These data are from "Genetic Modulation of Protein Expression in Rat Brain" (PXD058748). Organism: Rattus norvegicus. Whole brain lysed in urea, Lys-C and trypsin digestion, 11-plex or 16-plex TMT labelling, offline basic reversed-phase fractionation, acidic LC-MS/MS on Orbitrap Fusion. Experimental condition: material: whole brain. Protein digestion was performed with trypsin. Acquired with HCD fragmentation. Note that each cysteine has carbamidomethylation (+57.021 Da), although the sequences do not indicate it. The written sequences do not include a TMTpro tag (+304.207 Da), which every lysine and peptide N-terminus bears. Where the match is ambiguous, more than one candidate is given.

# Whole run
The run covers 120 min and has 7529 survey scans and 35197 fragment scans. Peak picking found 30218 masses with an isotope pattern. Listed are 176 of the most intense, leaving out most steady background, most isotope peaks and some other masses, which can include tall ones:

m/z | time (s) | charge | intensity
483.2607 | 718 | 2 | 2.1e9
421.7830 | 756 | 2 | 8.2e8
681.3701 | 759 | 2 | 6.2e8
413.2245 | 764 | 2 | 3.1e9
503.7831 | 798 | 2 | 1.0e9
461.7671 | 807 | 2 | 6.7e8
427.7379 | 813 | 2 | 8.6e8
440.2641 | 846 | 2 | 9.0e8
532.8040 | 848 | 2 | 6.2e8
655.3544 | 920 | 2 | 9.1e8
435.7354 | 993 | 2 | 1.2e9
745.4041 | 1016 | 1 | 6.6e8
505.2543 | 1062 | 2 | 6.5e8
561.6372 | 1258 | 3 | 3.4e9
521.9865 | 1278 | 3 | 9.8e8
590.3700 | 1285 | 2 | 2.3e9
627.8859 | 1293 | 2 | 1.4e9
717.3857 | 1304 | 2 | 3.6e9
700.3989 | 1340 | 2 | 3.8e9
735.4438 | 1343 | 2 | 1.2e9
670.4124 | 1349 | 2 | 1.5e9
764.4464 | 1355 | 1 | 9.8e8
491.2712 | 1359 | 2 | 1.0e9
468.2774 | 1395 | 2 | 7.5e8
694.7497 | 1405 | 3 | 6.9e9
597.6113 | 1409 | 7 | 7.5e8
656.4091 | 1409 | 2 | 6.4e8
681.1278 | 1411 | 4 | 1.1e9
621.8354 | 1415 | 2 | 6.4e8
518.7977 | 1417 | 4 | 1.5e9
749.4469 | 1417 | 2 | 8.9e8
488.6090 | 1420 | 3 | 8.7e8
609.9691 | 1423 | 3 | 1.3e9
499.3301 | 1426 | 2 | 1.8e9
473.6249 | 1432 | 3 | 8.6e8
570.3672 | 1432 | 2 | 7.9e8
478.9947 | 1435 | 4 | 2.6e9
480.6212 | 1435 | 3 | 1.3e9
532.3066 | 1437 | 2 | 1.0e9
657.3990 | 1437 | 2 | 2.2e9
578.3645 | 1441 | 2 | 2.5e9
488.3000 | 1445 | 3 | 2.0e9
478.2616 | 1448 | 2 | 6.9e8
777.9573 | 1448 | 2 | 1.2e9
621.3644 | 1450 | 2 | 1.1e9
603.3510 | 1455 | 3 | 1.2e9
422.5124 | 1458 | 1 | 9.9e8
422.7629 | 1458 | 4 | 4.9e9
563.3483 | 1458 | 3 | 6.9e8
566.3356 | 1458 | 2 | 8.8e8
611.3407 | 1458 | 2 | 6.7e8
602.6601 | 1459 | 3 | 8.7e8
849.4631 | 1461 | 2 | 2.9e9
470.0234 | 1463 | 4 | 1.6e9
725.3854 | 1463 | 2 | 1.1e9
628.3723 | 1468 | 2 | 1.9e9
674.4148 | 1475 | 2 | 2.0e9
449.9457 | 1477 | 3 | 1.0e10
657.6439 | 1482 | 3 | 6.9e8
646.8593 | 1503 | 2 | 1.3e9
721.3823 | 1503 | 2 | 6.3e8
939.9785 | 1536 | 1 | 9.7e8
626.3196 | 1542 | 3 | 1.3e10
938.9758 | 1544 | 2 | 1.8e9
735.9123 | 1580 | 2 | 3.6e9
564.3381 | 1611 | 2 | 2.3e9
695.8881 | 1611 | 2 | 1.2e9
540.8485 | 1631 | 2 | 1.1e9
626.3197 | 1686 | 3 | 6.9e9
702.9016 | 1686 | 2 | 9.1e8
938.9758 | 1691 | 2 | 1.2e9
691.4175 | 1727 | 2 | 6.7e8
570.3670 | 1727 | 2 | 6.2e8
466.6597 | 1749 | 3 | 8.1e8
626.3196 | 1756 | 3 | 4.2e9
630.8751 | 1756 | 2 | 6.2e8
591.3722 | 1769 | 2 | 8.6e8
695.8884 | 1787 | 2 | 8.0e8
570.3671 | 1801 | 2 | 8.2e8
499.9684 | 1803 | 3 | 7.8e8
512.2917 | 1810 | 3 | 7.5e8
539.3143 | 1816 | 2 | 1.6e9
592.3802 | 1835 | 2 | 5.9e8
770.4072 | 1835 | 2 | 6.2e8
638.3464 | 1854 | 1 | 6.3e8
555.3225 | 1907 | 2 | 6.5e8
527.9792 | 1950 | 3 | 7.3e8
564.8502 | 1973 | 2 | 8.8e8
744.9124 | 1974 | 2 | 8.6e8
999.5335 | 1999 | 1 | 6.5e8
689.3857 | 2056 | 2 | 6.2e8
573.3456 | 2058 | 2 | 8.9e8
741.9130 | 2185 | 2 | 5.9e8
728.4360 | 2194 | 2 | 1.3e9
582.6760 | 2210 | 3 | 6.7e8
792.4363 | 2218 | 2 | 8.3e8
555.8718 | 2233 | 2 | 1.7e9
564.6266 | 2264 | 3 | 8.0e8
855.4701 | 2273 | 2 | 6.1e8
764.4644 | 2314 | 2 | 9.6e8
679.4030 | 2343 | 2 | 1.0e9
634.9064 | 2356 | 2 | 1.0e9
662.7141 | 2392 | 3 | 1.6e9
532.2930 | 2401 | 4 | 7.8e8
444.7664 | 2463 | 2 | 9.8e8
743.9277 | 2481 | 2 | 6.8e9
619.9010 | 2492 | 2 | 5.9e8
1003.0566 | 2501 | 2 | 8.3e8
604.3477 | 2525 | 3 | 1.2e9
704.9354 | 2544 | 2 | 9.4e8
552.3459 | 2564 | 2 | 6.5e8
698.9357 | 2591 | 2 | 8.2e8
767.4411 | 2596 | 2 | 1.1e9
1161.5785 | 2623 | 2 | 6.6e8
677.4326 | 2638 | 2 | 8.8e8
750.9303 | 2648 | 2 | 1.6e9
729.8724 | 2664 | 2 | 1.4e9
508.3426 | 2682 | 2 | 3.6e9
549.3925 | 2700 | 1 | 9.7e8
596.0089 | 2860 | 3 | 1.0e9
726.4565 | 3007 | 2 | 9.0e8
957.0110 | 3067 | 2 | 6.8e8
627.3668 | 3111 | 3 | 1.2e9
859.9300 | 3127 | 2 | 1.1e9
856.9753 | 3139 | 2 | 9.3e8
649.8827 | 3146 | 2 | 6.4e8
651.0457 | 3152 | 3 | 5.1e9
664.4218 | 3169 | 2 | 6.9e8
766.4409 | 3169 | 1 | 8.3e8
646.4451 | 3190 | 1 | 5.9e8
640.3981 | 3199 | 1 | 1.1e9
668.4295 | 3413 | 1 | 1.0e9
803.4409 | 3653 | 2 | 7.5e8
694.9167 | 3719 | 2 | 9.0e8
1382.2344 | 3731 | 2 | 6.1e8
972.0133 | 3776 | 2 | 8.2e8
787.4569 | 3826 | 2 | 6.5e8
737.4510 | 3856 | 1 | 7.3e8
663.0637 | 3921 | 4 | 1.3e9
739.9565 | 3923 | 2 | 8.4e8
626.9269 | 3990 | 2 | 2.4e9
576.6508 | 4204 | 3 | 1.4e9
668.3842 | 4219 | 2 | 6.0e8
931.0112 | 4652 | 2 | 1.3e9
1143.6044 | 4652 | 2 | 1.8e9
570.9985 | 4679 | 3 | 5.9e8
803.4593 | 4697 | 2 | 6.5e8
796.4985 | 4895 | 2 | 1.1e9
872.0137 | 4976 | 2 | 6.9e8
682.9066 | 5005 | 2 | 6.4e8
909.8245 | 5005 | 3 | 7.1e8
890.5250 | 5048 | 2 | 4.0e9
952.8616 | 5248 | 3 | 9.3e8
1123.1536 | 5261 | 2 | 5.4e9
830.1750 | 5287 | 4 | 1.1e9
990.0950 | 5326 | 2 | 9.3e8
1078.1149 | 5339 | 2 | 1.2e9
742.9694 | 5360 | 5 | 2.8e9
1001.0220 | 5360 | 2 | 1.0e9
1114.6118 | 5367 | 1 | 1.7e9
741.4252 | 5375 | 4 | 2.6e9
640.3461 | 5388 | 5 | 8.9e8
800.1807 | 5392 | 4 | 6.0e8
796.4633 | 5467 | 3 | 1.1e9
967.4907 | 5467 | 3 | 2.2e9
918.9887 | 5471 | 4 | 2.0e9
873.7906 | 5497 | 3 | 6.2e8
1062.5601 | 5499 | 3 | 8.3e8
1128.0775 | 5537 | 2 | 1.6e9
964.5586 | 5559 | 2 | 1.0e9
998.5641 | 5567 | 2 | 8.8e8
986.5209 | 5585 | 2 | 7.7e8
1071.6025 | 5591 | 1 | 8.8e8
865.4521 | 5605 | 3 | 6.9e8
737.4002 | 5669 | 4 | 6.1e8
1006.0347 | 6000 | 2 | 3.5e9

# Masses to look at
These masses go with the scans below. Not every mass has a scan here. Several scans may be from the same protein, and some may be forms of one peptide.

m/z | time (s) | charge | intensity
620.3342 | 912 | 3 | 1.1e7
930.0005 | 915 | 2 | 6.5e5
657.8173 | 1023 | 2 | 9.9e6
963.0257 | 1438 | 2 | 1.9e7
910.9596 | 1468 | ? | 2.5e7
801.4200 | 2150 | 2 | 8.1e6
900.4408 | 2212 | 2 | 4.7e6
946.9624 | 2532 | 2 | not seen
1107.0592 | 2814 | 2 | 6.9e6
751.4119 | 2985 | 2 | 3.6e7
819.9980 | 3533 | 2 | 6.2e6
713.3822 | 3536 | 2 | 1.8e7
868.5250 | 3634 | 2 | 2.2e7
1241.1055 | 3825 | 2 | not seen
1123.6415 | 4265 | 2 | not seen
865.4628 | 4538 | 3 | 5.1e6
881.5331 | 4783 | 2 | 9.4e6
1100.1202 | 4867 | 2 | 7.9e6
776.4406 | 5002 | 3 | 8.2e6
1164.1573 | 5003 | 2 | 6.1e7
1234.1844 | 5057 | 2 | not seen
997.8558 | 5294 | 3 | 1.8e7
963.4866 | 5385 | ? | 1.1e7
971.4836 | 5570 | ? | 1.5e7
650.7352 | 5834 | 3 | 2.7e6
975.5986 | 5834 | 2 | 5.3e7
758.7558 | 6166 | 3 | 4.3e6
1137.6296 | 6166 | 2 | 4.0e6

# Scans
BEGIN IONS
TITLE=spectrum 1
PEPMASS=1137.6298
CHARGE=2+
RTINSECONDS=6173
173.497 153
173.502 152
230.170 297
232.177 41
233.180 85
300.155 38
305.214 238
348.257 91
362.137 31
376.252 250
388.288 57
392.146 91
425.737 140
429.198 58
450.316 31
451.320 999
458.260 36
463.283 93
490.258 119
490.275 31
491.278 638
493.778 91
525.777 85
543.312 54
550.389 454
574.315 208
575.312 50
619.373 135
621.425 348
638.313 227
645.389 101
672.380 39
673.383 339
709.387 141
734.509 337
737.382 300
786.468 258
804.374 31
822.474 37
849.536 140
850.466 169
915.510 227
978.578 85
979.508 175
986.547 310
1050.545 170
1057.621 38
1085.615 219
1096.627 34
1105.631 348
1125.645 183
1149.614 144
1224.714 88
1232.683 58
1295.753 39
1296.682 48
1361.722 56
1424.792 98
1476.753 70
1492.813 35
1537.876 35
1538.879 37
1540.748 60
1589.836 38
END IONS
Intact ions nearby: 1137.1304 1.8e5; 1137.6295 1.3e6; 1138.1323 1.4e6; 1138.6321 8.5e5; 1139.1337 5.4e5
Sequences that fit: {"ADM[Oxidation]VIEAVFEDLAVK": "99%"}
Source protein: Trifunctional enzyme subunit alpha, mitochondrial (Hadha, Q64428)
Peak assignments: 451.320 y1, 550.389 y2, 621.425 y3, 734.509 y4, 849.536 y5, 978.578 y6, 1125.645 y7, 1224.714 y8, 1295.753 y9, 1424.792 y10, 1537.876 y11, 376.252 b1, 491.278 b2, 638.313 b3, 737.382 b4, 850.466 b5, 979.508 b6, 1050.545 b7, 1149.614 b8, 1296.682 b9, 1540.748 b11, 574.315 b3-CH4SO, 673.383 b4-CH4SO, 786.468 b5-CH4SO, 915.510 b6-CH4SO, 986.547 b7-CH4SO, 1085.615 b8-CH4SO, 1232.683 b9-CH4SO, 1361.722 b10-CH4SO, 1476.753 b11-CH4SO, 1589.836 b12-CH4SO, 348.257 a1, 463.283 a2, 709.387 a4, 822.474 a5, 1105.631 precursor-CH4SO++, 300.155 int(EAV), 362.137 int(DM[Oxidation]V), 392.146 int(FED), 429.198 int(EDLA), 305.214 cleaved tag, 1538.879 y11 M+1

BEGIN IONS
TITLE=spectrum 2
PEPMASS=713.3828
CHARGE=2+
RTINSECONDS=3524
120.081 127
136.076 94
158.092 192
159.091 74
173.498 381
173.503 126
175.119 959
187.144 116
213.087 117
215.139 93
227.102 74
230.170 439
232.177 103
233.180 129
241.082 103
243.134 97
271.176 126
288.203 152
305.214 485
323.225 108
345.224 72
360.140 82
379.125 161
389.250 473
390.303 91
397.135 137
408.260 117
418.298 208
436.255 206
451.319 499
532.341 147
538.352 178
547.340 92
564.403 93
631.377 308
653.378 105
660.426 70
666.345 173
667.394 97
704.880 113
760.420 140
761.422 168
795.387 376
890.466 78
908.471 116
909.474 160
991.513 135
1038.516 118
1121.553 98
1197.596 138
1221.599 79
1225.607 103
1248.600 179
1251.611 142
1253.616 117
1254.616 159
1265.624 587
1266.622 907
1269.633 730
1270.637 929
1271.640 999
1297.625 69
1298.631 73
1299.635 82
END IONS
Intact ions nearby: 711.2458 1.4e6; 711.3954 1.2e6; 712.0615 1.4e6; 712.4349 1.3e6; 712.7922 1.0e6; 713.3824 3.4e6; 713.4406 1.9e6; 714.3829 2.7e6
Sequences that fit: {"MTEELETLR": "99%"}
Source protein: Serine/threonine-protein kinase MRCK beta (Cdc42bpb, Q7TT49)
Peak assignments: 175.119 y1, 288.203 y2, 389.250 y3, 631.377 y5, 760.420 y6, 436.255 b1, 666.345 b3, 795.387 b4, 908.471 b5, 158.092 y1-NH3, 271.176 y2-NH3, 890.466 b5-H2O, 408.260 a1, 360.140 int(TEE), 305.214 cleaved tag

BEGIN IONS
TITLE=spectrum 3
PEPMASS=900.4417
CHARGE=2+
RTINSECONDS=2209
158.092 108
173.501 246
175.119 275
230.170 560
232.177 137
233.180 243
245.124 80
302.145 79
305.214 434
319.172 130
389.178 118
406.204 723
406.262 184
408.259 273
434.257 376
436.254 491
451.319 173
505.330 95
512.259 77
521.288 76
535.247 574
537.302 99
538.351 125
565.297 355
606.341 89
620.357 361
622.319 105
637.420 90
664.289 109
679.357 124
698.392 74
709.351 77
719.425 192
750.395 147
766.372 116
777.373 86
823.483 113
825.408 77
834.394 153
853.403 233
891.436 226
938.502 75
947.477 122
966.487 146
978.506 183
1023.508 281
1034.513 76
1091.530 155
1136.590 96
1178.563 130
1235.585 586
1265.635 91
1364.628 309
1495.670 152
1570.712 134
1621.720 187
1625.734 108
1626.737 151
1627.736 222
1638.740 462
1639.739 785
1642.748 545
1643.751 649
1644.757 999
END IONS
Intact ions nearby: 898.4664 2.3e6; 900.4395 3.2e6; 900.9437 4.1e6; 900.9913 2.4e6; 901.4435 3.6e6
Sequences that fit: {"MEGSGSLGLEESGSR": "99%"}
Source protein: Nuclear inhibitor of protein phosphatase 1 (Ppp1r8, A0A0G2JWS4)
Peak assignments: 175.119 y1, 319.172 y3, 406.204 y4, 535.247 y5, 664.289 y6, 777.373 y7, 834.394 y8, 947.477 y9, 1034.513 y10, 1091.530 y11, 1178.563 y12, 1235.585 y13, 1364.628 y14, 436.254 b1, 565.297 b2, 622.319 b3, 709.351 b4, 766.372 b5, 853.403 b6, 966.487 b7, 1023.508 b8, 1136.590 b9, 1265.635 b10, 158.092 y1-NH3, 245.124 y2-NH3, 302.145 y3-NH3, 389.178 y4-NH3, 408.259 a1, 537.302 a2, 825.408 a6, 891.436 precursor-H2O++, 305.214 cleaved tag

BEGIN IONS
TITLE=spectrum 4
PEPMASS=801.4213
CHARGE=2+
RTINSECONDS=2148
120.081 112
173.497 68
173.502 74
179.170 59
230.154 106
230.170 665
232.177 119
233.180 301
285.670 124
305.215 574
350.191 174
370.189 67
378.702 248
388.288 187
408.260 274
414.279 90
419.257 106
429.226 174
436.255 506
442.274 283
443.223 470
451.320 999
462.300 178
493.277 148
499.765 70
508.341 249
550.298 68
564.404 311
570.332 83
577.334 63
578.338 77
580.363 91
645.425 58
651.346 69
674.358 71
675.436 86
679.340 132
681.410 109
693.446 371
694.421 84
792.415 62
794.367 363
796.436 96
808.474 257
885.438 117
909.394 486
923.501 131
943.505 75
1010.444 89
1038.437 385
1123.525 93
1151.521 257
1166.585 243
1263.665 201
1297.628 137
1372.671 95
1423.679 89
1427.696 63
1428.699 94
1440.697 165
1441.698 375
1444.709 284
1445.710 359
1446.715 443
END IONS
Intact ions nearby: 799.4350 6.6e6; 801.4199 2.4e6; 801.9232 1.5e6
Sequences that fit: {"MGGEDDELK": "99%"}
Source protein: Nuclear inhibitor of protein phosphatase 1 (Ppp1r8, A0A0G2JWS4)
Peak assignments: 451.320 y1, 564.404 y2, 693.446 y3, 808.474 y4, 923.501 y5, 1166.585 y8, 436.255 b1, 493.277 b2, 550.298 b3, 679.340 b4, 794.367 b5, 909.394 b6, 1038.437 b7, 1151.521 b8, 675.436 y3-H2O, 408.260 a1, 651.346 a4, 1010.444 a7, 1123.525 a8, 792.415 precursor-H2O++, 305.215 cleaved tag

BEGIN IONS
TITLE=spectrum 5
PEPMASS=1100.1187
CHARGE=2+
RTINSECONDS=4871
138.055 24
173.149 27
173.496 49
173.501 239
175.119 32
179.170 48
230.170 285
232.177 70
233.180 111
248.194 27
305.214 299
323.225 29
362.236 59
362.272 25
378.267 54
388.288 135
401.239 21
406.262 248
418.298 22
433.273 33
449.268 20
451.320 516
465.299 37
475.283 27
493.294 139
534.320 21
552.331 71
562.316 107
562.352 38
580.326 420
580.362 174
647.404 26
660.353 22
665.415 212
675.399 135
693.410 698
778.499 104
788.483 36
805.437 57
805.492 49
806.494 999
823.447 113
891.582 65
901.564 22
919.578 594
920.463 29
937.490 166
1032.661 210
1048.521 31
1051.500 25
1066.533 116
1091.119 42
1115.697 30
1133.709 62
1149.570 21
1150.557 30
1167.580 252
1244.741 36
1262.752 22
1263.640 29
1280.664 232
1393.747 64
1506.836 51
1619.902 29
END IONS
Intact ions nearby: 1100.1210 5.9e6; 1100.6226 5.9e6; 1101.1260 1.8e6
Sequences that fit: {"TSSLLILTENENEK": "99%"}
Source protein: Serine/threonine-protein kinase MRCK beta (Cdc42bpb, Q7TT49)
Peak assignments: 451.320 y1, 580.362 y2, 823.447 y4, 937.490 y5, 1066.533 y6, 1167.580 y7, 1280.664 y8, 1393.747 y9, 1506.836 y10, 406.262 b1, 493.294 b2, 580.326 b3, 693.410 b4, 806.494 b5, 919.578 b6, 1032.661 b7, 1133.709 b8, 1262.752 b9, 562.352 y2-H2O, 805.437 y4-H2O, 920.463 y5-NH3, 1048.521 y6-H2O, 1149.570 y7-H2O, 1150.557 y7-NH3, 1263.640 y8-NH3, 475.283 b2-H2O, 562.316 b3-H2O, 675.399 b4-H2O, 788.483 b5-H2O, 901.564 b6-H2O, 1115.697 b8-H2O, 1244.741 b9-H2O, 378.267 a1, 465.299 a2, 552.331 a3, 665.415 a4, 778.499 a5, 891.582 a6, 1091.119 precursor-H2O++, 401.239 int(SSLL), 305.214 cleaved tag

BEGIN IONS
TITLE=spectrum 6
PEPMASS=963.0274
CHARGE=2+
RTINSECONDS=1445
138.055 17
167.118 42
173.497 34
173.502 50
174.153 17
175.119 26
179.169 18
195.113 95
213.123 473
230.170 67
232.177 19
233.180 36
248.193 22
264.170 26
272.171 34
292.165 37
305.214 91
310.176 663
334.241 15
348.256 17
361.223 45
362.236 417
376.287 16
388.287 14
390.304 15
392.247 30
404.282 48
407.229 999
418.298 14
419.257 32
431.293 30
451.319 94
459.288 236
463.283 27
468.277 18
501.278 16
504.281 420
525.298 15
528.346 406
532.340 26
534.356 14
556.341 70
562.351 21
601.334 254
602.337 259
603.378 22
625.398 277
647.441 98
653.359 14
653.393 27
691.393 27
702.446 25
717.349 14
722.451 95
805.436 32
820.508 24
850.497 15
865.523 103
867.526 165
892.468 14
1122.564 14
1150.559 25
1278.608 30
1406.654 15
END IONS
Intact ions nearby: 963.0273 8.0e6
Sequences that fit: {"SAVENSEEQPVK": "90%"}
Source protein: PX domain-containing protein kinase-like protein (Pxk, Q4FZZ1)
Peak assignments: 451.319 y1, 647.441 y3, 392.247 b1, 463.283 b2, 562.351 b3, 691.393 b4, 805.436 b5, 892.468 b6, 1150.559 b8, 1278.608 b9, 534.356 a3, 1122.564 a8, 305.214 cleaved tag

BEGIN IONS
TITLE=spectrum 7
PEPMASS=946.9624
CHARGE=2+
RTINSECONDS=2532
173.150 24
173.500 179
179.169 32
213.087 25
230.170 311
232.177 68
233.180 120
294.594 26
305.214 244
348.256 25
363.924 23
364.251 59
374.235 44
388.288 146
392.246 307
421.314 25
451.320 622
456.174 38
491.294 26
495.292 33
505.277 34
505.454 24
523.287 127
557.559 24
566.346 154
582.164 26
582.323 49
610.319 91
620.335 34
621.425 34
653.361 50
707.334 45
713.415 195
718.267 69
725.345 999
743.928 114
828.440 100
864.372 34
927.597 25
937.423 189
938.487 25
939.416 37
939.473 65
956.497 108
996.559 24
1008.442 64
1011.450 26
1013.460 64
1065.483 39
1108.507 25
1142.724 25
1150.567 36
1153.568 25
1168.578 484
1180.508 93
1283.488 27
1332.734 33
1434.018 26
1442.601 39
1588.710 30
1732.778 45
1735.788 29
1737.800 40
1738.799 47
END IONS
Sequences that fit: {"SMSDPDQDFDK": "99%"}
Source protein: Serine/threonine-protein kinase MRCK beta (Cdc42bpb, Q7TT49)
Peak assignments: 451.320 y1, 566.346 y2, 713.415 y3, 828.440 y4, 956.497 y5, 1168.578 y7, 392.246 b1, 523.287 b2, 610.319 b3, 725.345 b4, 937.423 b6, 1065.483 b7, 1180.508 b8, 1442.601 b10, 938.487 y5-H2O, 939.473 y5-NH3, 1150.567 y7-H2O, 505.277 b2-H2O, 707.334 b4-H2O, 364.251 a1, 495.292 a2, 582.323 a3, 213.087 int(DP), 456.174 int(DPDQ), 718.267 int(PDQDFD), 305.214 cleaved tag

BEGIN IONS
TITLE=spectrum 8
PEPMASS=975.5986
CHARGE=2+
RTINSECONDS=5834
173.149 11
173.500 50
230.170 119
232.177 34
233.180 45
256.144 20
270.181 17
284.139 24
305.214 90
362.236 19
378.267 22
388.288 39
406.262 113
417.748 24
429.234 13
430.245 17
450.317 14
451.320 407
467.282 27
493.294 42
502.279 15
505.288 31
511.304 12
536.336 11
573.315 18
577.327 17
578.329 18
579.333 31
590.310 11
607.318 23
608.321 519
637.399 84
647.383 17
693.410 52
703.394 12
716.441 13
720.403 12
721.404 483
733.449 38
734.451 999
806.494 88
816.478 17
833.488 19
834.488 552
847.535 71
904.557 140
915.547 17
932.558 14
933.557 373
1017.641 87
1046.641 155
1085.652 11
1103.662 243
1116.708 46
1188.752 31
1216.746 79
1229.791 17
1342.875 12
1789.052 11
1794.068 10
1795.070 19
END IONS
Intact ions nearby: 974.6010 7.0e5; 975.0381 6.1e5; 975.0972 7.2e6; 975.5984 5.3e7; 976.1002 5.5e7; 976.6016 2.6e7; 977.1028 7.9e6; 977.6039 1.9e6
Sequences that fit: {"TSDLIVLGLPWK": "99%"}
Source protein: TAR DNA-binding protein 43 (Tardbp, A0A8I6GLU8)
Peak assignments: 451.320 y1, 637.399 y2, 734.451 y3, 847.535 y4, 904.557 y5, 1017.641 y6, 1116.708 y7, 1229.791 y8, 1342.875 y9, 406.262 b1, 493.294 b2, 608.321 b3, 721.404 b4, 834.488 b5, 933.557 b6, 1046.641 b7, 1103.662 b8, 1216.746 b9, 716.441 y3-H2O, 590.310 b3-H2O, 703.394 b4-H2O, 816.478 b5-H2O, 915.547 b6-H2O, 1085.652 b8-H2O, 378.267 a1, 693.410 a4, 806.494 a5, 1188.752 a9, 256.144 int(PW-CO), 270.181 int(VLG), 284.139 int(PW), 429.234 int(SDLI), 305.214 cleaved tag

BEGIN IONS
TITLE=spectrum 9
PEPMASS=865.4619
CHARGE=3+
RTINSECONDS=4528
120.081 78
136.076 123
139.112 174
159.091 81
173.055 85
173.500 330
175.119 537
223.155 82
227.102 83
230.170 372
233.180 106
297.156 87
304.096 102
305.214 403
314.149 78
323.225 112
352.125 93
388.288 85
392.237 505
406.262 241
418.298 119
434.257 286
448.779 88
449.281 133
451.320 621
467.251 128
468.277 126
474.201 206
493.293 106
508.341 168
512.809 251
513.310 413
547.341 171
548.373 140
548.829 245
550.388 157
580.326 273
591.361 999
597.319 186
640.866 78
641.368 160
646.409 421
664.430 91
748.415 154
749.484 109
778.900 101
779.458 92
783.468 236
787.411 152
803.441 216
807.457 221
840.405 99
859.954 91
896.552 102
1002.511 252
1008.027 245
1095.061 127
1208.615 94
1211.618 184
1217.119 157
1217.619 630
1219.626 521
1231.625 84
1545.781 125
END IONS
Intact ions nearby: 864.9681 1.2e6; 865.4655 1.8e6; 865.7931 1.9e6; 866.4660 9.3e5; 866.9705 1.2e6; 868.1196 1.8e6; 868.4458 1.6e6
Sequences that fit: {"TSSPAQGVGASVSAMRPDLGFVR": "90%"}
Source protein: Plasmolipin (Pllp, P47987)
Peak assignments: 175.119 y1, 591.361 y5, 803.441 y7, 859.954 y17++, 1008.027 y20++, 1095.061 y22++, 406.262 b1, 493.293 b2, 580.326 b3, 748.415 b5, 1002.511 b18++, 1231.625 y11-NH3, 1545.781 y15-NH3, 297.156 int(PAQ), 120.081 imm. F, 305.214 cleaved tag

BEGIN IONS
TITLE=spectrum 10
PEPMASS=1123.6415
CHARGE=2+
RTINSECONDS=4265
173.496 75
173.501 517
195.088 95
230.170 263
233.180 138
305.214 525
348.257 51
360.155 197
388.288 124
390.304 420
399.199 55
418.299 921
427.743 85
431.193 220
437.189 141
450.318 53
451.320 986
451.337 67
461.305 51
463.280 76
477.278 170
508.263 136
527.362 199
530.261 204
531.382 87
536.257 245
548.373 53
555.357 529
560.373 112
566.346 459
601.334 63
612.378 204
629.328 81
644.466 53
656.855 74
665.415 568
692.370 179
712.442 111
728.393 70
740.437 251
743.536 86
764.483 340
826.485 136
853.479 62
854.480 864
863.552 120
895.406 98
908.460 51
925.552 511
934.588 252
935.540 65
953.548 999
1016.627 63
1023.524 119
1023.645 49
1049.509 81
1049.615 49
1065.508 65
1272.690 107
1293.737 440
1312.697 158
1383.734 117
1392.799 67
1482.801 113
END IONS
Sequences that fit: {"IHGQNVPFDAVVVDK": "99%"}
Source protein: Calsyntenin-1 (Clstn1, Q6Q0N0)
Peak assignments: 451.320 y1, 566.346 y2, 665.415 y3, 764.483 y4, 863.552 y5, 934.588 y6, 1049.615 y7, 1293.737 y9, 1392.799 y10, 418.299 b1, 555.357 b2, 612.378 b3, 740.437 b4, 854.480 b5, 953.548 b6, 1312.697 b9, 656.855 b9++, 1383.734 b10, 692.370 b10++, 1482.801 b11, 935.540 b6-H2O, 390.304 a1, 527.362 a2, 712.442 a4, 826.485 a5, 925.552 a6, 195.088 int(HG), 360.155 int(PFD), 399.199 int(GQNV), 431.193 int(PFDA), 437.189 int(HGQN), 530.261 int(PFDAV), 629.328 int(PFDAVV), 305.214 cleaved tag

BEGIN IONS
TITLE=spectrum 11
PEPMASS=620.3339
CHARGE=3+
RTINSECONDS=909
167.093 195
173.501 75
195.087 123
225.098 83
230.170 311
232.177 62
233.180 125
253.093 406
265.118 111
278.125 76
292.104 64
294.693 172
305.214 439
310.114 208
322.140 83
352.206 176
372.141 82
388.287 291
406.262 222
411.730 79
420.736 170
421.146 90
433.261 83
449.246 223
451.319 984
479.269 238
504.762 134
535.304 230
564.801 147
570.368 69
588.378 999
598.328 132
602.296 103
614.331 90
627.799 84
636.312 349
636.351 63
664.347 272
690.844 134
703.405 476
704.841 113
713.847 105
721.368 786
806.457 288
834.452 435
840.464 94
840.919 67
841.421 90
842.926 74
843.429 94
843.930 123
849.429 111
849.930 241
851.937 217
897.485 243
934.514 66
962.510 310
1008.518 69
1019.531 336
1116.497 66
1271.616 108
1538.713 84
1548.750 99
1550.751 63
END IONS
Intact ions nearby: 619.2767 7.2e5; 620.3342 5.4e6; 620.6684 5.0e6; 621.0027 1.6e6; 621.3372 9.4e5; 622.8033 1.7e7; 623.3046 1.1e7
Sequences that fit: {"TEEGLQGHDHK": "99%"}
Source protein: Complex I intermediate-associated protein 30, mitochondrial (Ndufaf1, A6HPG9)
Peak assignments: 451.319 y1, 588.378 y2, 294.693 y2++, 703.405 y3, 352.206 y3++, 840.464 y4, 420.736 y4++, 897.485 y5, 449.246 y5++, 598.328 y8++, 406.262 b1, 535.304 b2, 664.347 b3, 721.368 b4, 834.452 b5, 962.510 b6, 1019.531 b7, 1271.616 b9, 636.312 b9++, 704.841 b10++, 570.368 y2-H2O, 411.730 y4-H2O++, 1008.518 y6-NH3, 504.762 y6-NH3++, 627.799 b9-NH3++, 636.351 a3, 806.457 a5, 934.514 a6, 614.331 precursor-H2O+++, 167.093 int(GH-CO), 195.087 int(GH), 225.098 int(HD-CO), 253.093 int(HD), 310.114 int(GHD), 305.214 cleaved tag

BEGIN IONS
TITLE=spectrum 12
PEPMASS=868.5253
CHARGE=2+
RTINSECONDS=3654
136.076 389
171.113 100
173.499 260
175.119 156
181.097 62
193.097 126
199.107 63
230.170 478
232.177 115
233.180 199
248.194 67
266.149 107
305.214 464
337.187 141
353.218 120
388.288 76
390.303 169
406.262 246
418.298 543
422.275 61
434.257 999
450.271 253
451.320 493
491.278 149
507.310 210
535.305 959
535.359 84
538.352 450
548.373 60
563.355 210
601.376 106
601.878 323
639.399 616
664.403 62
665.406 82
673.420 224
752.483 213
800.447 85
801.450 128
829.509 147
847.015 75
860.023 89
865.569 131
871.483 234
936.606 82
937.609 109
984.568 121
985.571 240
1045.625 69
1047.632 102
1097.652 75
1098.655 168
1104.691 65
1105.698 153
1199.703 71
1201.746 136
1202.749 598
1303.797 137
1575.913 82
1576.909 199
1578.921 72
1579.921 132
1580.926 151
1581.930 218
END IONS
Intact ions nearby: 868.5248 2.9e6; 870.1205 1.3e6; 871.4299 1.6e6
Sequences that fit: {"ETPPAALITSK": "99%"}
Source protein: Protein PRRC2A (Prrc2a, Q6MG48)
Peak assignments: 451.320 y1, 538.352 y2, 639.399 y3, 752.483 y4, 865.569 y5, 936.606 y6, 1104.691 y8, 1201.746 y9, 601.376 y9++, 434.257 b1, 535.305 b2, 800.447 b5, 871.483 b6, 984.568 b7, 1097.652 b8, 406.262 a1, 507.310 a2, 266.149 int(PPA), 337.187 int(PPAA), 353.218 int(PAAL), 450.271 int(PPAAL), 563.355 int(PPAALI), 305.214 cleaved tag

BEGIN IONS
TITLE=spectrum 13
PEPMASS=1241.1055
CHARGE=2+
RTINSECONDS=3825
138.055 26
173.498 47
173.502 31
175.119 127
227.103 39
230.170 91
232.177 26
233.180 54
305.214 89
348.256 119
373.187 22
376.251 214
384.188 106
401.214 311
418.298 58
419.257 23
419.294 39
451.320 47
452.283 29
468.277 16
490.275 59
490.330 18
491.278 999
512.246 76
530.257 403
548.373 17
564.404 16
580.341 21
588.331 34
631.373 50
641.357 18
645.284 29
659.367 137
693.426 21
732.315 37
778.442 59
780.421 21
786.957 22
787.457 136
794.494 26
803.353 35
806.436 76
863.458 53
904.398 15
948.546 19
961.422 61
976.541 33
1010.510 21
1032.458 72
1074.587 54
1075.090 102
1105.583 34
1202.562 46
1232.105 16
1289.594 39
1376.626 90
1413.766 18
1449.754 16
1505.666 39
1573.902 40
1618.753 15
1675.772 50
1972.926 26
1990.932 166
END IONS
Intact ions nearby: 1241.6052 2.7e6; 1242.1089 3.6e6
Sequences that fit: {"ADPAFGLESSGIAGTASDEPER": "99%"}
Source protein: SWI/SNF related, matrix associated, actin dependent regulator of chromatin, subfamily c, member 2 (Smarcc2, D4A510)
Peak assignments: 175.119 y1, 401.214 y3, 530.257 y4, 645.284 y5, 732.315 y6, 803.353 y7, 904.398 y8, 961.422 y9, 1032.458 y10, 1202.562 y12, 1289.594 y13, 1376.626 y14, 1505.666 y15, 1618.753 y16, 1675.772 y17, 1990.932 y20, 376.251 b1, 491.278 b2, 588.331 b3, 659.367 b4, 806.436 b5, 863.458 b6, 976.541 b7, 1105.583 b8, 1449.754 b12, 384.188 y3-NH3, 512.246 y4-H2O, 1972.926 y20-H2O, 641.357 b4-H2O, 348.256 a1, 631.373 a4, 778.442 a5, 948.546 a7, 1232.105 precursor-H2O++, 227.103 int(EP), 373.187 int(PAFG), 305.214 cleaved tag

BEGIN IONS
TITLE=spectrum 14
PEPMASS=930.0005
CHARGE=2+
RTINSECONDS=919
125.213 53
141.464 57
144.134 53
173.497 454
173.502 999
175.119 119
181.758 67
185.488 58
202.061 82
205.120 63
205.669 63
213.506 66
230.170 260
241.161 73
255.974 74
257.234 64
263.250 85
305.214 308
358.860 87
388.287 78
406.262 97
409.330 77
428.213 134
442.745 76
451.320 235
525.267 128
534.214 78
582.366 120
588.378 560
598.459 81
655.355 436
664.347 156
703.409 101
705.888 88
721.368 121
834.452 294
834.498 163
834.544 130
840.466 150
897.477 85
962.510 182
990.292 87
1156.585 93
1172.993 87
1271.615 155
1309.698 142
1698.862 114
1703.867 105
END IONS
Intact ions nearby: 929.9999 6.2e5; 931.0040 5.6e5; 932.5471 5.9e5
Same neutral mass as scan 11, in a different charge state and at about the same time. The peaks in common include that scan's b5, b6, b9, y1, y2, y3, y4 and y5.
Sequences that fit: {"TEEGLQGHDHK": "99%"}
Source protein: Complex I intermediate-associated protein 30, mitochondrial (Ndufaf1, A6HPG9)
Peak assignments: 451.320 y1, 588.378 y2, 703.409 y3, 840.466 y4, 897.477 y5, 406.262 b1, 664.347 b3, 721.368 b4, 834.452 b5, 962.510 b6, 1156.585 b8, 1271.615 b9, 428.213 int(EGLQ), 305.214 cleaved tag

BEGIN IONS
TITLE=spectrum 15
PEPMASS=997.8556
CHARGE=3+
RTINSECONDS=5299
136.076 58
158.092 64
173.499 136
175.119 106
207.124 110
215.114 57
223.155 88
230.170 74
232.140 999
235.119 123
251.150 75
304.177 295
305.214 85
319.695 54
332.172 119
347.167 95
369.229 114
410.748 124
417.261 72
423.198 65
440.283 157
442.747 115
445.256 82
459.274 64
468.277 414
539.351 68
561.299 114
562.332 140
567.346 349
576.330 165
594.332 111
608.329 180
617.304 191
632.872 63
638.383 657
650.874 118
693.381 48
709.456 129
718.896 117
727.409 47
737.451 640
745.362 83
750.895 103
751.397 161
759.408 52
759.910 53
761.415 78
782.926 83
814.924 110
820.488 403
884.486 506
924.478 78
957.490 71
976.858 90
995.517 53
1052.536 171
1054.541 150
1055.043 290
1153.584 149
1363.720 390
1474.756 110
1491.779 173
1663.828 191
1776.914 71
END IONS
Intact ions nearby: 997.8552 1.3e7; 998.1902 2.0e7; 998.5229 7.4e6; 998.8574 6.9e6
Sequences that fit: {"YVAVM[Oxidation]PPHIGDQPLTGAYTVTLDGR": "99%"}
Source protein: Biliverdin reductase B (Flavin reductase (NADPH)) (Predicted), isoform CRA_c (Blvrb_predicted, A6J9C7)
Peak assignments: 175.119 y1, 232.140 y2, 347.167 y3, 561.299 y5, 761.415 y7, 924.478 y8, 995.517 y9, 1052.536 y10, 1153.584 y11, 1363.720 y13, 1491.779 y14, 1663.828 y16, 1776.914 y17, 957.490 y18++, 1054.541 y20++, 468.277 b1, 567.346 b2, 638.383 b3, 737.451 b4, 884.486 b5, 608.329 b8++, 693.381 b10++, 750.895 b11++, 814.924 b12++, 158.092 y1-NH3, 215.114 y2-NH3, 1474.756 y14-NH3, 820.488 b5-CH4SO, 440.283 a1, 539.351 a2, 709.456 a4, 207.124 int(PH-CO), 223.155 int(HI-CO), 235.119 int(PH), 251.150 int(HI), 332.172 int(PPH), 423.198 int(HIGD), 445.256 int(PPHI), 617.304 int(PPHIGD), 136.076 imm. Y, 305.214 cleaved tag, 751.397 b11++ M+1, 1055.043 y20++ M+1

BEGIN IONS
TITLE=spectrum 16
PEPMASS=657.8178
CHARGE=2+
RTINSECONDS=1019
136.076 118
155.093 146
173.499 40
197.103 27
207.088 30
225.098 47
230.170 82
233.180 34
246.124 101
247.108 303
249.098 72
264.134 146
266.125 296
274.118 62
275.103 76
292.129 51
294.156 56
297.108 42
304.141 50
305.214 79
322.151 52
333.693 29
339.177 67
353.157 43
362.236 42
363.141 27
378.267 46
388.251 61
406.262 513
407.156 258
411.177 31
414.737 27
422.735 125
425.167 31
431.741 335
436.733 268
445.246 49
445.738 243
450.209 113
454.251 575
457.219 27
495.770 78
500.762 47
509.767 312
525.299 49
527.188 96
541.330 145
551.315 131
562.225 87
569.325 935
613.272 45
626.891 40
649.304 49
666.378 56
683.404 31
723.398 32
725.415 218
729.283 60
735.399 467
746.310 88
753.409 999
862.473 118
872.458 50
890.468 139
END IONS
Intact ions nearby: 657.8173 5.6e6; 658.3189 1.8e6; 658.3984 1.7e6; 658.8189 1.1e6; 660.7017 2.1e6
Sequences that fit: {"TYPSHQYD": "99%"}
Source protein: Biliverdin reductase B (Flavin reductase (NADPH)) (Predicted), isoform CRA_c (Blvrb_predicted, A6J9C7)
Peak assignments: 297.108 y2, 425.167 y3, 562.225 y4, 746.310 y6, 406.262 b1, 569.325 b2, 666.378 b3, 753.409 b4, 890.468 b5, 445.738 b5++, 509.767 b6++, 407.156 y3-H2O, 729.283 y6-NH3, 551.315 b2-H2O, 735.399 b4-H2O, 872.458 b5-H2O, 436.733 b5-H2O++, 500.762 b6-H2O++, 378.267 a1, 541.330 a2, 725.415 a4, 862.473 a5, 649.304 precursor-NH3++, 197.103 int(SH-CO), 207.088 int(SH-H2O), 225.098 int(SH), 264.134 int(QY-CO), 266.125 int(HQ), 292.129 int(QY), 304.141 int(PSH-H2O), 322.151 int(PSH), 353.157 int(SHQ), 450.209 int(PSHQ), 613.272 int(PSHQY), 136.076 imm. Y, 305.214 cleaved tag

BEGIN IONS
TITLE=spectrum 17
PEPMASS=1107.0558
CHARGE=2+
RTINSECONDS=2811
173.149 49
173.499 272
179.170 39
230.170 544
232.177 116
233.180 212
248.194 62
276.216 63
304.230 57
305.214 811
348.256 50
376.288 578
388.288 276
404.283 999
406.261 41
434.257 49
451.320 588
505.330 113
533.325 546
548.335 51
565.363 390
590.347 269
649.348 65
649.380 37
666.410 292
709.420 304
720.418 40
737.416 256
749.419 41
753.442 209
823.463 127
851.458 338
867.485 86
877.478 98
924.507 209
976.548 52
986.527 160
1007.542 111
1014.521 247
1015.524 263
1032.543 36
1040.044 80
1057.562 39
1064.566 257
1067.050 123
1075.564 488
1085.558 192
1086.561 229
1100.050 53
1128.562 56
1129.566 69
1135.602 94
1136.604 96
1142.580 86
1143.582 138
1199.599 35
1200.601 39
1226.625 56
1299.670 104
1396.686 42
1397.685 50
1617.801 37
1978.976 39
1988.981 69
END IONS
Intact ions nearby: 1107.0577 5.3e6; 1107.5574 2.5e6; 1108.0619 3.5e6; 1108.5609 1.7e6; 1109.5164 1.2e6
Sequences that fit: {"VEGFNYAGM[Oxidation]GNSTNK": "99%"}
Source protein: ATP-dependent RNA helicase A (Dhx9, A0A8I6ABZ7)
Peak assignments: 451.320 y1, 565.363 y2, 666.410 y3, 753.442 y4, 867.485 y5, 924.507 y6, 1128.562 y8, 1199.599 y9, 404.283 b1, 533.325 b2, 590.347 b3, 737.416 b4, 851.458 b5, 1014.521 b6, 1085.558 b7, 1142.580 b8, 548.335 y2-NH3, 649.380 y3-NH3, 1007.542 y7-CH4SO, 1064.566 y8-CH4SO, 1135.602 y9-CH4SO, 1396.686 b11-CH4SO, 376.288 a1, 505.330 a2, 709.420 a4, 823.463 a5, 986.527 a6, 1057.562 a7, 305.214 cleaved tag, 1015.524 b6 M+1, 1086.561 b7 M+1, 1129.566 y8 M+1, 1136.604 y9-CH4SO M+1, 1200.601 y9 M+1, 1397.685 b11-CH4SO M+1

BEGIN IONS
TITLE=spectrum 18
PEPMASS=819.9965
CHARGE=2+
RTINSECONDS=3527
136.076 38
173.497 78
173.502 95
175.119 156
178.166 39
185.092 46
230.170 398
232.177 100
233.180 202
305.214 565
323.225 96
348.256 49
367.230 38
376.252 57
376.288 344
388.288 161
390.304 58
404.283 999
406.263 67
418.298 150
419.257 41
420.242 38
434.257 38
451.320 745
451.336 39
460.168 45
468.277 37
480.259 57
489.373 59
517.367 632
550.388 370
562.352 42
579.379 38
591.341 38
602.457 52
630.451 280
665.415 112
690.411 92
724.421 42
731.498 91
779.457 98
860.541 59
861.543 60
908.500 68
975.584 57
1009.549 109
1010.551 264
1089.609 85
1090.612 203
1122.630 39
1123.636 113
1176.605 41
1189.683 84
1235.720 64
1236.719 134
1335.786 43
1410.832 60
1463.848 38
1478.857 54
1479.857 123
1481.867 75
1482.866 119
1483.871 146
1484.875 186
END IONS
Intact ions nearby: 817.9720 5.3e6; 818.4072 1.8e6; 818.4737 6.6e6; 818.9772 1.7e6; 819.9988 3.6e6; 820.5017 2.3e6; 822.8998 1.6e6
Sequences that fit: {"VLITENDVK": "99%"}
Source protein: ATPase WRNIP1 (Wrnip1, Q8CG07)
Peak assignments: 451.320 y1, 550.388 y2, 665.415 y3, 779.457 y4, 908.500 y5, 1009.549 y6, 1122.630 y7, 1235.720 y8, 404.283 b1, 517.367 b2, 630.451 b3, 731.498 b4, 860.541 b5, 1089.609 b7, 376.288 a1, 489.373 a2, 602.457 a3, 460.168 int(TEND), 305.214 cleaved tag, 861.543 b5 M+1

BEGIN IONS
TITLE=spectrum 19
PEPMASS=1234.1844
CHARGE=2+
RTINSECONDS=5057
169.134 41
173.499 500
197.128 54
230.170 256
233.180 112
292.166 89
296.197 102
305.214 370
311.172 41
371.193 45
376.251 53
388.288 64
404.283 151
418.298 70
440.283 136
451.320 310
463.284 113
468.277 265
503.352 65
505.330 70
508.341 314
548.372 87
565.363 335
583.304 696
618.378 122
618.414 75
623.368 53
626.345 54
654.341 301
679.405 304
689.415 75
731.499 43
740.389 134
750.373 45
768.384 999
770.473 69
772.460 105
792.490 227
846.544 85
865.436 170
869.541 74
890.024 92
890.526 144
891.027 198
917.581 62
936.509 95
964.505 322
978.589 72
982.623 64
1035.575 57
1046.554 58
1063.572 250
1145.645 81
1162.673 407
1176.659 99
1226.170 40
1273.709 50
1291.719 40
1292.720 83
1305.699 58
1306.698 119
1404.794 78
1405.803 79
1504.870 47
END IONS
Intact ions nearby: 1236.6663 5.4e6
Sequences that fit: {"YDANPVVIEPSSVLNGGK": "99%"}
Source protein: ubiquitinyl hydrolase 1 (Usp32, A0ABK0LXJ2)
Peak assignments: 451.320 y1, 508.341 y2, 565.363 y3, 679.405 y4, 792.490 y5, 978.589 y7, 1162.673 y9, 1291.719 y10, 1404.794 y11, 468.277 b1, 583.304 b2, 654.341 b3, 768.384 b4, 865.436 b5, 964.505 b6, 1063.572 b7, 1176.659 b8, 1305.699 b9, 1145.645 y9-NH3, 1273.709 y10-H2O, 750.373 b4-H2O, 1046.554 b7-NH3, 440.283 a1, 626.345 a3, 740.389 a4, 936.509 a6, 1035.575 a7, 169.134 int(PV-CO), 197.128 int(PV), 296.197 int(PVV), 311.172 int(NPV), 371.193 int(PSSV), 305.214 cleaved tag, 1405.803 y11 M+1

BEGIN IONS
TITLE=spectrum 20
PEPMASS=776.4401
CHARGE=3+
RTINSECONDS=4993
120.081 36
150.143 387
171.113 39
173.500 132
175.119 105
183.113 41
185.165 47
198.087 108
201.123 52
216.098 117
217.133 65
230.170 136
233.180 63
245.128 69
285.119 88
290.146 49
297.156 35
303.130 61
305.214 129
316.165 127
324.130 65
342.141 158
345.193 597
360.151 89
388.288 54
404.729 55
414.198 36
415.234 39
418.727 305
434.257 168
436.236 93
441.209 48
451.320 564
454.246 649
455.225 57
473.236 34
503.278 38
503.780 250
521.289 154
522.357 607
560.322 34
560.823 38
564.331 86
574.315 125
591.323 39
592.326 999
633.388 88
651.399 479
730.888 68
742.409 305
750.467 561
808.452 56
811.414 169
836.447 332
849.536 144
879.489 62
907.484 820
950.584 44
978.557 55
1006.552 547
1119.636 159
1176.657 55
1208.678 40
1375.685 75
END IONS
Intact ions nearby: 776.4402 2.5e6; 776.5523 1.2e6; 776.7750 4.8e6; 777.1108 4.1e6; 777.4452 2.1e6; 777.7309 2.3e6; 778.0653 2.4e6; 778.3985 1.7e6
Sequences that fit: {"ESAPFAVIGSNTVVEAK": "99%"}
Source protein: Septin-5 (Septin5, Q9JJM9)
Peak assignments: 451.320 y1, 522.357 y2, 651.399 y3, 750.467 y4, 849.536 y5, 950.584 y6, 1208.678 y9, 434.257 b1, 521.289 b2, 592.326 b3, 836.447 b5, 907.484 b6, 1006.552 b7, 1119.636 b8, 1176.657 b9, 633.388 y3-H2O, 503.278 b2-H2O, 574.315 b3-H2O, 564.331 a3, 808.452 a5, 879.489 a6, 978.557 a7, 171.113 int(AV), 183.113 int(TV-H2O), 198.087 int(NT-H2O), 201.123 int(TV), 216.098 int(NT), 217.133 int(PF-CO), 245.128 int(PF), 285.119 int(SNT-H2O), 303.130 int(SNT), 316.165 int(APF), 360.151 int(GSNT), 415.234 int(PFAV), 120.081 imm. F, 305.214 cleaved tag

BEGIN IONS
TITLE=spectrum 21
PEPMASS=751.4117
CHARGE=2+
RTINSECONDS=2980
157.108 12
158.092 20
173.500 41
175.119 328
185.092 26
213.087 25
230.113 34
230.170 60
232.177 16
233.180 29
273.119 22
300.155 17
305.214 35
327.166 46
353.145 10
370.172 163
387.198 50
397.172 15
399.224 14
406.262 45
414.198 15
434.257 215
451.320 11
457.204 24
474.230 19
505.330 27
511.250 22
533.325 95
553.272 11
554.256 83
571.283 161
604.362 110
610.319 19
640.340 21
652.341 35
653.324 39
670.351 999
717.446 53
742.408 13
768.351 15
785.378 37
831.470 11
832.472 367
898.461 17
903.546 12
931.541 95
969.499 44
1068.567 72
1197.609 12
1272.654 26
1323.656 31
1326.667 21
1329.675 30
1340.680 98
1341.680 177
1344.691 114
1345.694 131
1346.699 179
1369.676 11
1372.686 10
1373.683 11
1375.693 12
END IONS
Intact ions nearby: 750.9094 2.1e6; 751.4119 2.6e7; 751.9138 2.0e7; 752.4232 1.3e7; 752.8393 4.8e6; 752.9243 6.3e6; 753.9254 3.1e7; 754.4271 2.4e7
Sequences that fit: {"EVALDVPSPDR": "99%"}
Source protein: Complex I intermediate-associated protein 30, mitochondrial (Ndufaf1, A6HPG9)
Peak assignments: 175.119 y1, 387.198 y3, 474.230 y4, 571.283 y5, 670.351 y6, 785.378 y7, 898.461 y8, 969.499 y9, 1068.567 y10, 434.257 b1, 533.325 b2, 604.362 b3, 717.446 b4, 832.472 b5, 931.541 b6, 157.108 y1-H2O, 158.092 y1-NH3, 273.119 y2-NH3, 370.172 y3-NH3, 457.204 y4-NH3, 553.272 y5-H2O, 554.256 y5-NH3, 652.341 y6-H2O, 653.324 y6-NH3, 327.166 y6-NH3++, 768.351 y7-NH3, 406.262 a1, 505.330 a2, 903.546 a6, 742.408 precursor-H2O++, 185.092 int(PS), 213.087 int(PD), 300.155 int(ALD), 397.172 int(PSPD), 399.224 int(VALD), 305.214 cleaved tag

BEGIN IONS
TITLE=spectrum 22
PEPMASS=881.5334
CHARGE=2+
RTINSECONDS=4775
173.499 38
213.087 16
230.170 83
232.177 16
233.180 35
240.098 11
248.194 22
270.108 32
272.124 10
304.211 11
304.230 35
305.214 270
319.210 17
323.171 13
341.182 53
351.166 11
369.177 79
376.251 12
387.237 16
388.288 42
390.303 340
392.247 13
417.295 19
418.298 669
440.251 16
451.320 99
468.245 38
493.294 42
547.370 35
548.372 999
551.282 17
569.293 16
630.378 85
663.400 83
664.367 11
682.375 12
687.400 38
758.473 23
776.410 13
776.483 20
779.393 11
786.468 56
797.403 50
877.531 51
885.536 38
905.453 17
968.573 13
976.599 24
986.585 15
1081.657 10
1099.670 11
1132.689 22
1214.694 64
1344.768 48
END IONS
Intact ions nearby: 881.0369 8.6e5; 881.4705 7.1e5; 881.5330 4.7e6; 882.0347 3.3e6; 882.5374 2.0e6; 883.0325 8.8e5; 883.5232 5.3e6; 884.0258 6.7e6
Sequences that fit: {"IPDGVVTLDPK": "99%"}
Source protein: Calsyntenin-1 (Clstn1, Q6Q0N0)
Peak assignments: 451.320 y1, 548.372 y2, 663.400 y3, 776.483 y4, 877.531 y5, 976.599 y6, 1132.689 y8, 1344.768 y10, 418.298 b1, 630.378 b3, 687.400 b4, 786.468 b5, 885.536 b6, 986.585 b7, 1099.670 b8, 1214.694 b9, 758.473 y4-H2O, 968.573 b7-H2O, 1081.657 b8-H2O, 390.303 a1, 213.087 int(PD), 270.108 int(PDG), 272.124 int(DGV), 369.177 int(PDGV), 468.245 int(PDGVV), 569.293 int(PDGVVT), 305.214 cleaved tag

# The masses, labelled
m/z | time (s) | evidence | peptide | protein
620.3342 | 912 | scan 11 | TEEGLQGHDHK | Ndufaf1
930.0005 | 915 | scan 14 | TEEGLQGHDHK | Ndufaf1
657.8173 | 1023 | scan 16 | TYPSHQYD | Biliverdin reductase B (Flavin reductase (NADPH)) (Predicted), isoform CRA_c (A6J9C7)
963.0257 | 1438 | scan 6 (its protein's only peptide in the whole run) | SAVENSEEQPVK | Pxk (rests on one peptide)
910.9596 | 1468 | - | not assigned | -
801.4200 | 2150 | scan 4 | MGGEDDELK | Ppp1r8
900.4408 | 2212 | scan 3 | MEGSGSLGLEESGSR | Ppp1r8
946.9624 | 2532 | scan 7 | SMSDPDQDFDK | Cdc42bpb
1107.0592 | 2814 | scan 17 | VEGFNYAGM[Oxidation]GNSTNK | Dhx9
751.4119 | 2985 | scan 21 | EVALDVPSPDR | Ndufaf1
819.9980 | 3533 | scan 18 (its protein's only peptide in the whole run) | VLITENDVK | Wrnip1 (rests on one peptide)
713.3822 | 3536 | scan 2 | MTEELETLR | Cdc42bpb
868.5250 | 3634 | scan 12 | ETPPAALITSK | Prrc2a
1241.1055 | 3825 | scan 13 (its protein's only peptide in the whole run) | ADPAFGLESSGIAGTASDEPER | Smarcc2 (rests on one peptide)
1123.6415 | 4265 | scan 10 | IHGQNVPFDAVVVDK | Clstn1
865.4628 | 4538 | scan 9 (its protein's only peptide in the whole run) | TSSPAQGVGASVSAMRPDLGFVR | Pllp (rests on one peptide)
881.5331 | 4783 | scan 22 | IPDGVVTLDPK | Clstn1
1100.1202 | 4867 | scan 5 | TSSLLILTENENEK | Cdc42bpb
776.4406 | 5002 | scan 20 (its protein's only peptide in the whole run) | ESAPFAVIGSNTVVEAK | Septin5 (rests on one peptide)
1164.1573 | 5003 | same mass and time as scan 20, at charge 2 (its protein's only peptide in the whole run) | ESAPFAVIGSNTVVEAK | Septin5 (rests on one peptide)
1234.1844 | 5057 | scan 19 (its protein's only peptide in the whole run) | YDANPVVIEPSSVLNGGK | Usp32 (rests on one peptide)
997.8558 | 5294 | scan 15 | YVAVM[Oxidation]PPHIGDQPLTGAYTVTLDGR | Biliverdin reductase B (Flavin reductase (NADPH)) (Predicted), isoform CRA_c (A6J9C7)
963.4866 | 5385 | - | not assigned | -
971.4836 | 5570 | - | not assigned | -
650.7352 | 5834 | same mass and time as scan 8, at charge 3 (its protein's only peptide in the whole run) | TSDLIVLGLPWK | Tardbp (rests on one peptide)
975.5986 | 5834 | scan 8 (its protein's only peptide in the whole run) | TSDLIVLGLPWK | Tardbp (rests on one peptide)
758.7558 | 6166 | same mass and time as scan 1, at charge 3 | ADM[Oxidation]VIEAVFEDLAVK | Hadha
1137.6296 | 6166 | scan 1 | ADM[Oxidation]VIEAVFEDLAVK | Hadha

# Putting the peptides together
- Scans 2, 5 and 7: 3 peptides of Serine/threonine-protein kinase MRCK beta (Cdc42bpb, Q7TT49). These scans cover residues 842-850, 1190-1203 and 1659-1669 of its 1713 residues.
- Scans 3 and 4: 2 peptides of Nuclear inhibitor of protein phosphatase 1 (Ppp1r8, A0A0G2JWS4). These scans cover residues 143-151 and 238-252 of its 351 residues.
- Scans 10 and 22: 2 peptides of Calsyntenin-1 (Clstn1, Q6Q0N0). These scans cover residues 79-93 and 363-373 of its 952 residues.
- Scans 11, 14 and 21: 2 peptides of Complex I intermediate-associated protein 30, mitochondrial (Ndufaf1, A6HPG9). These scans cover residues 56-77 of its 328 residues.
- Scans 15 and 16: 2 peptides of Biliverdin reductase B (Flavin reductase (NADPH)) (Predicted), isoform CRA_c (Blvrb_predicted, A6J9C7). These scans cover residues 116-140 and 169-176 of its 176 residues.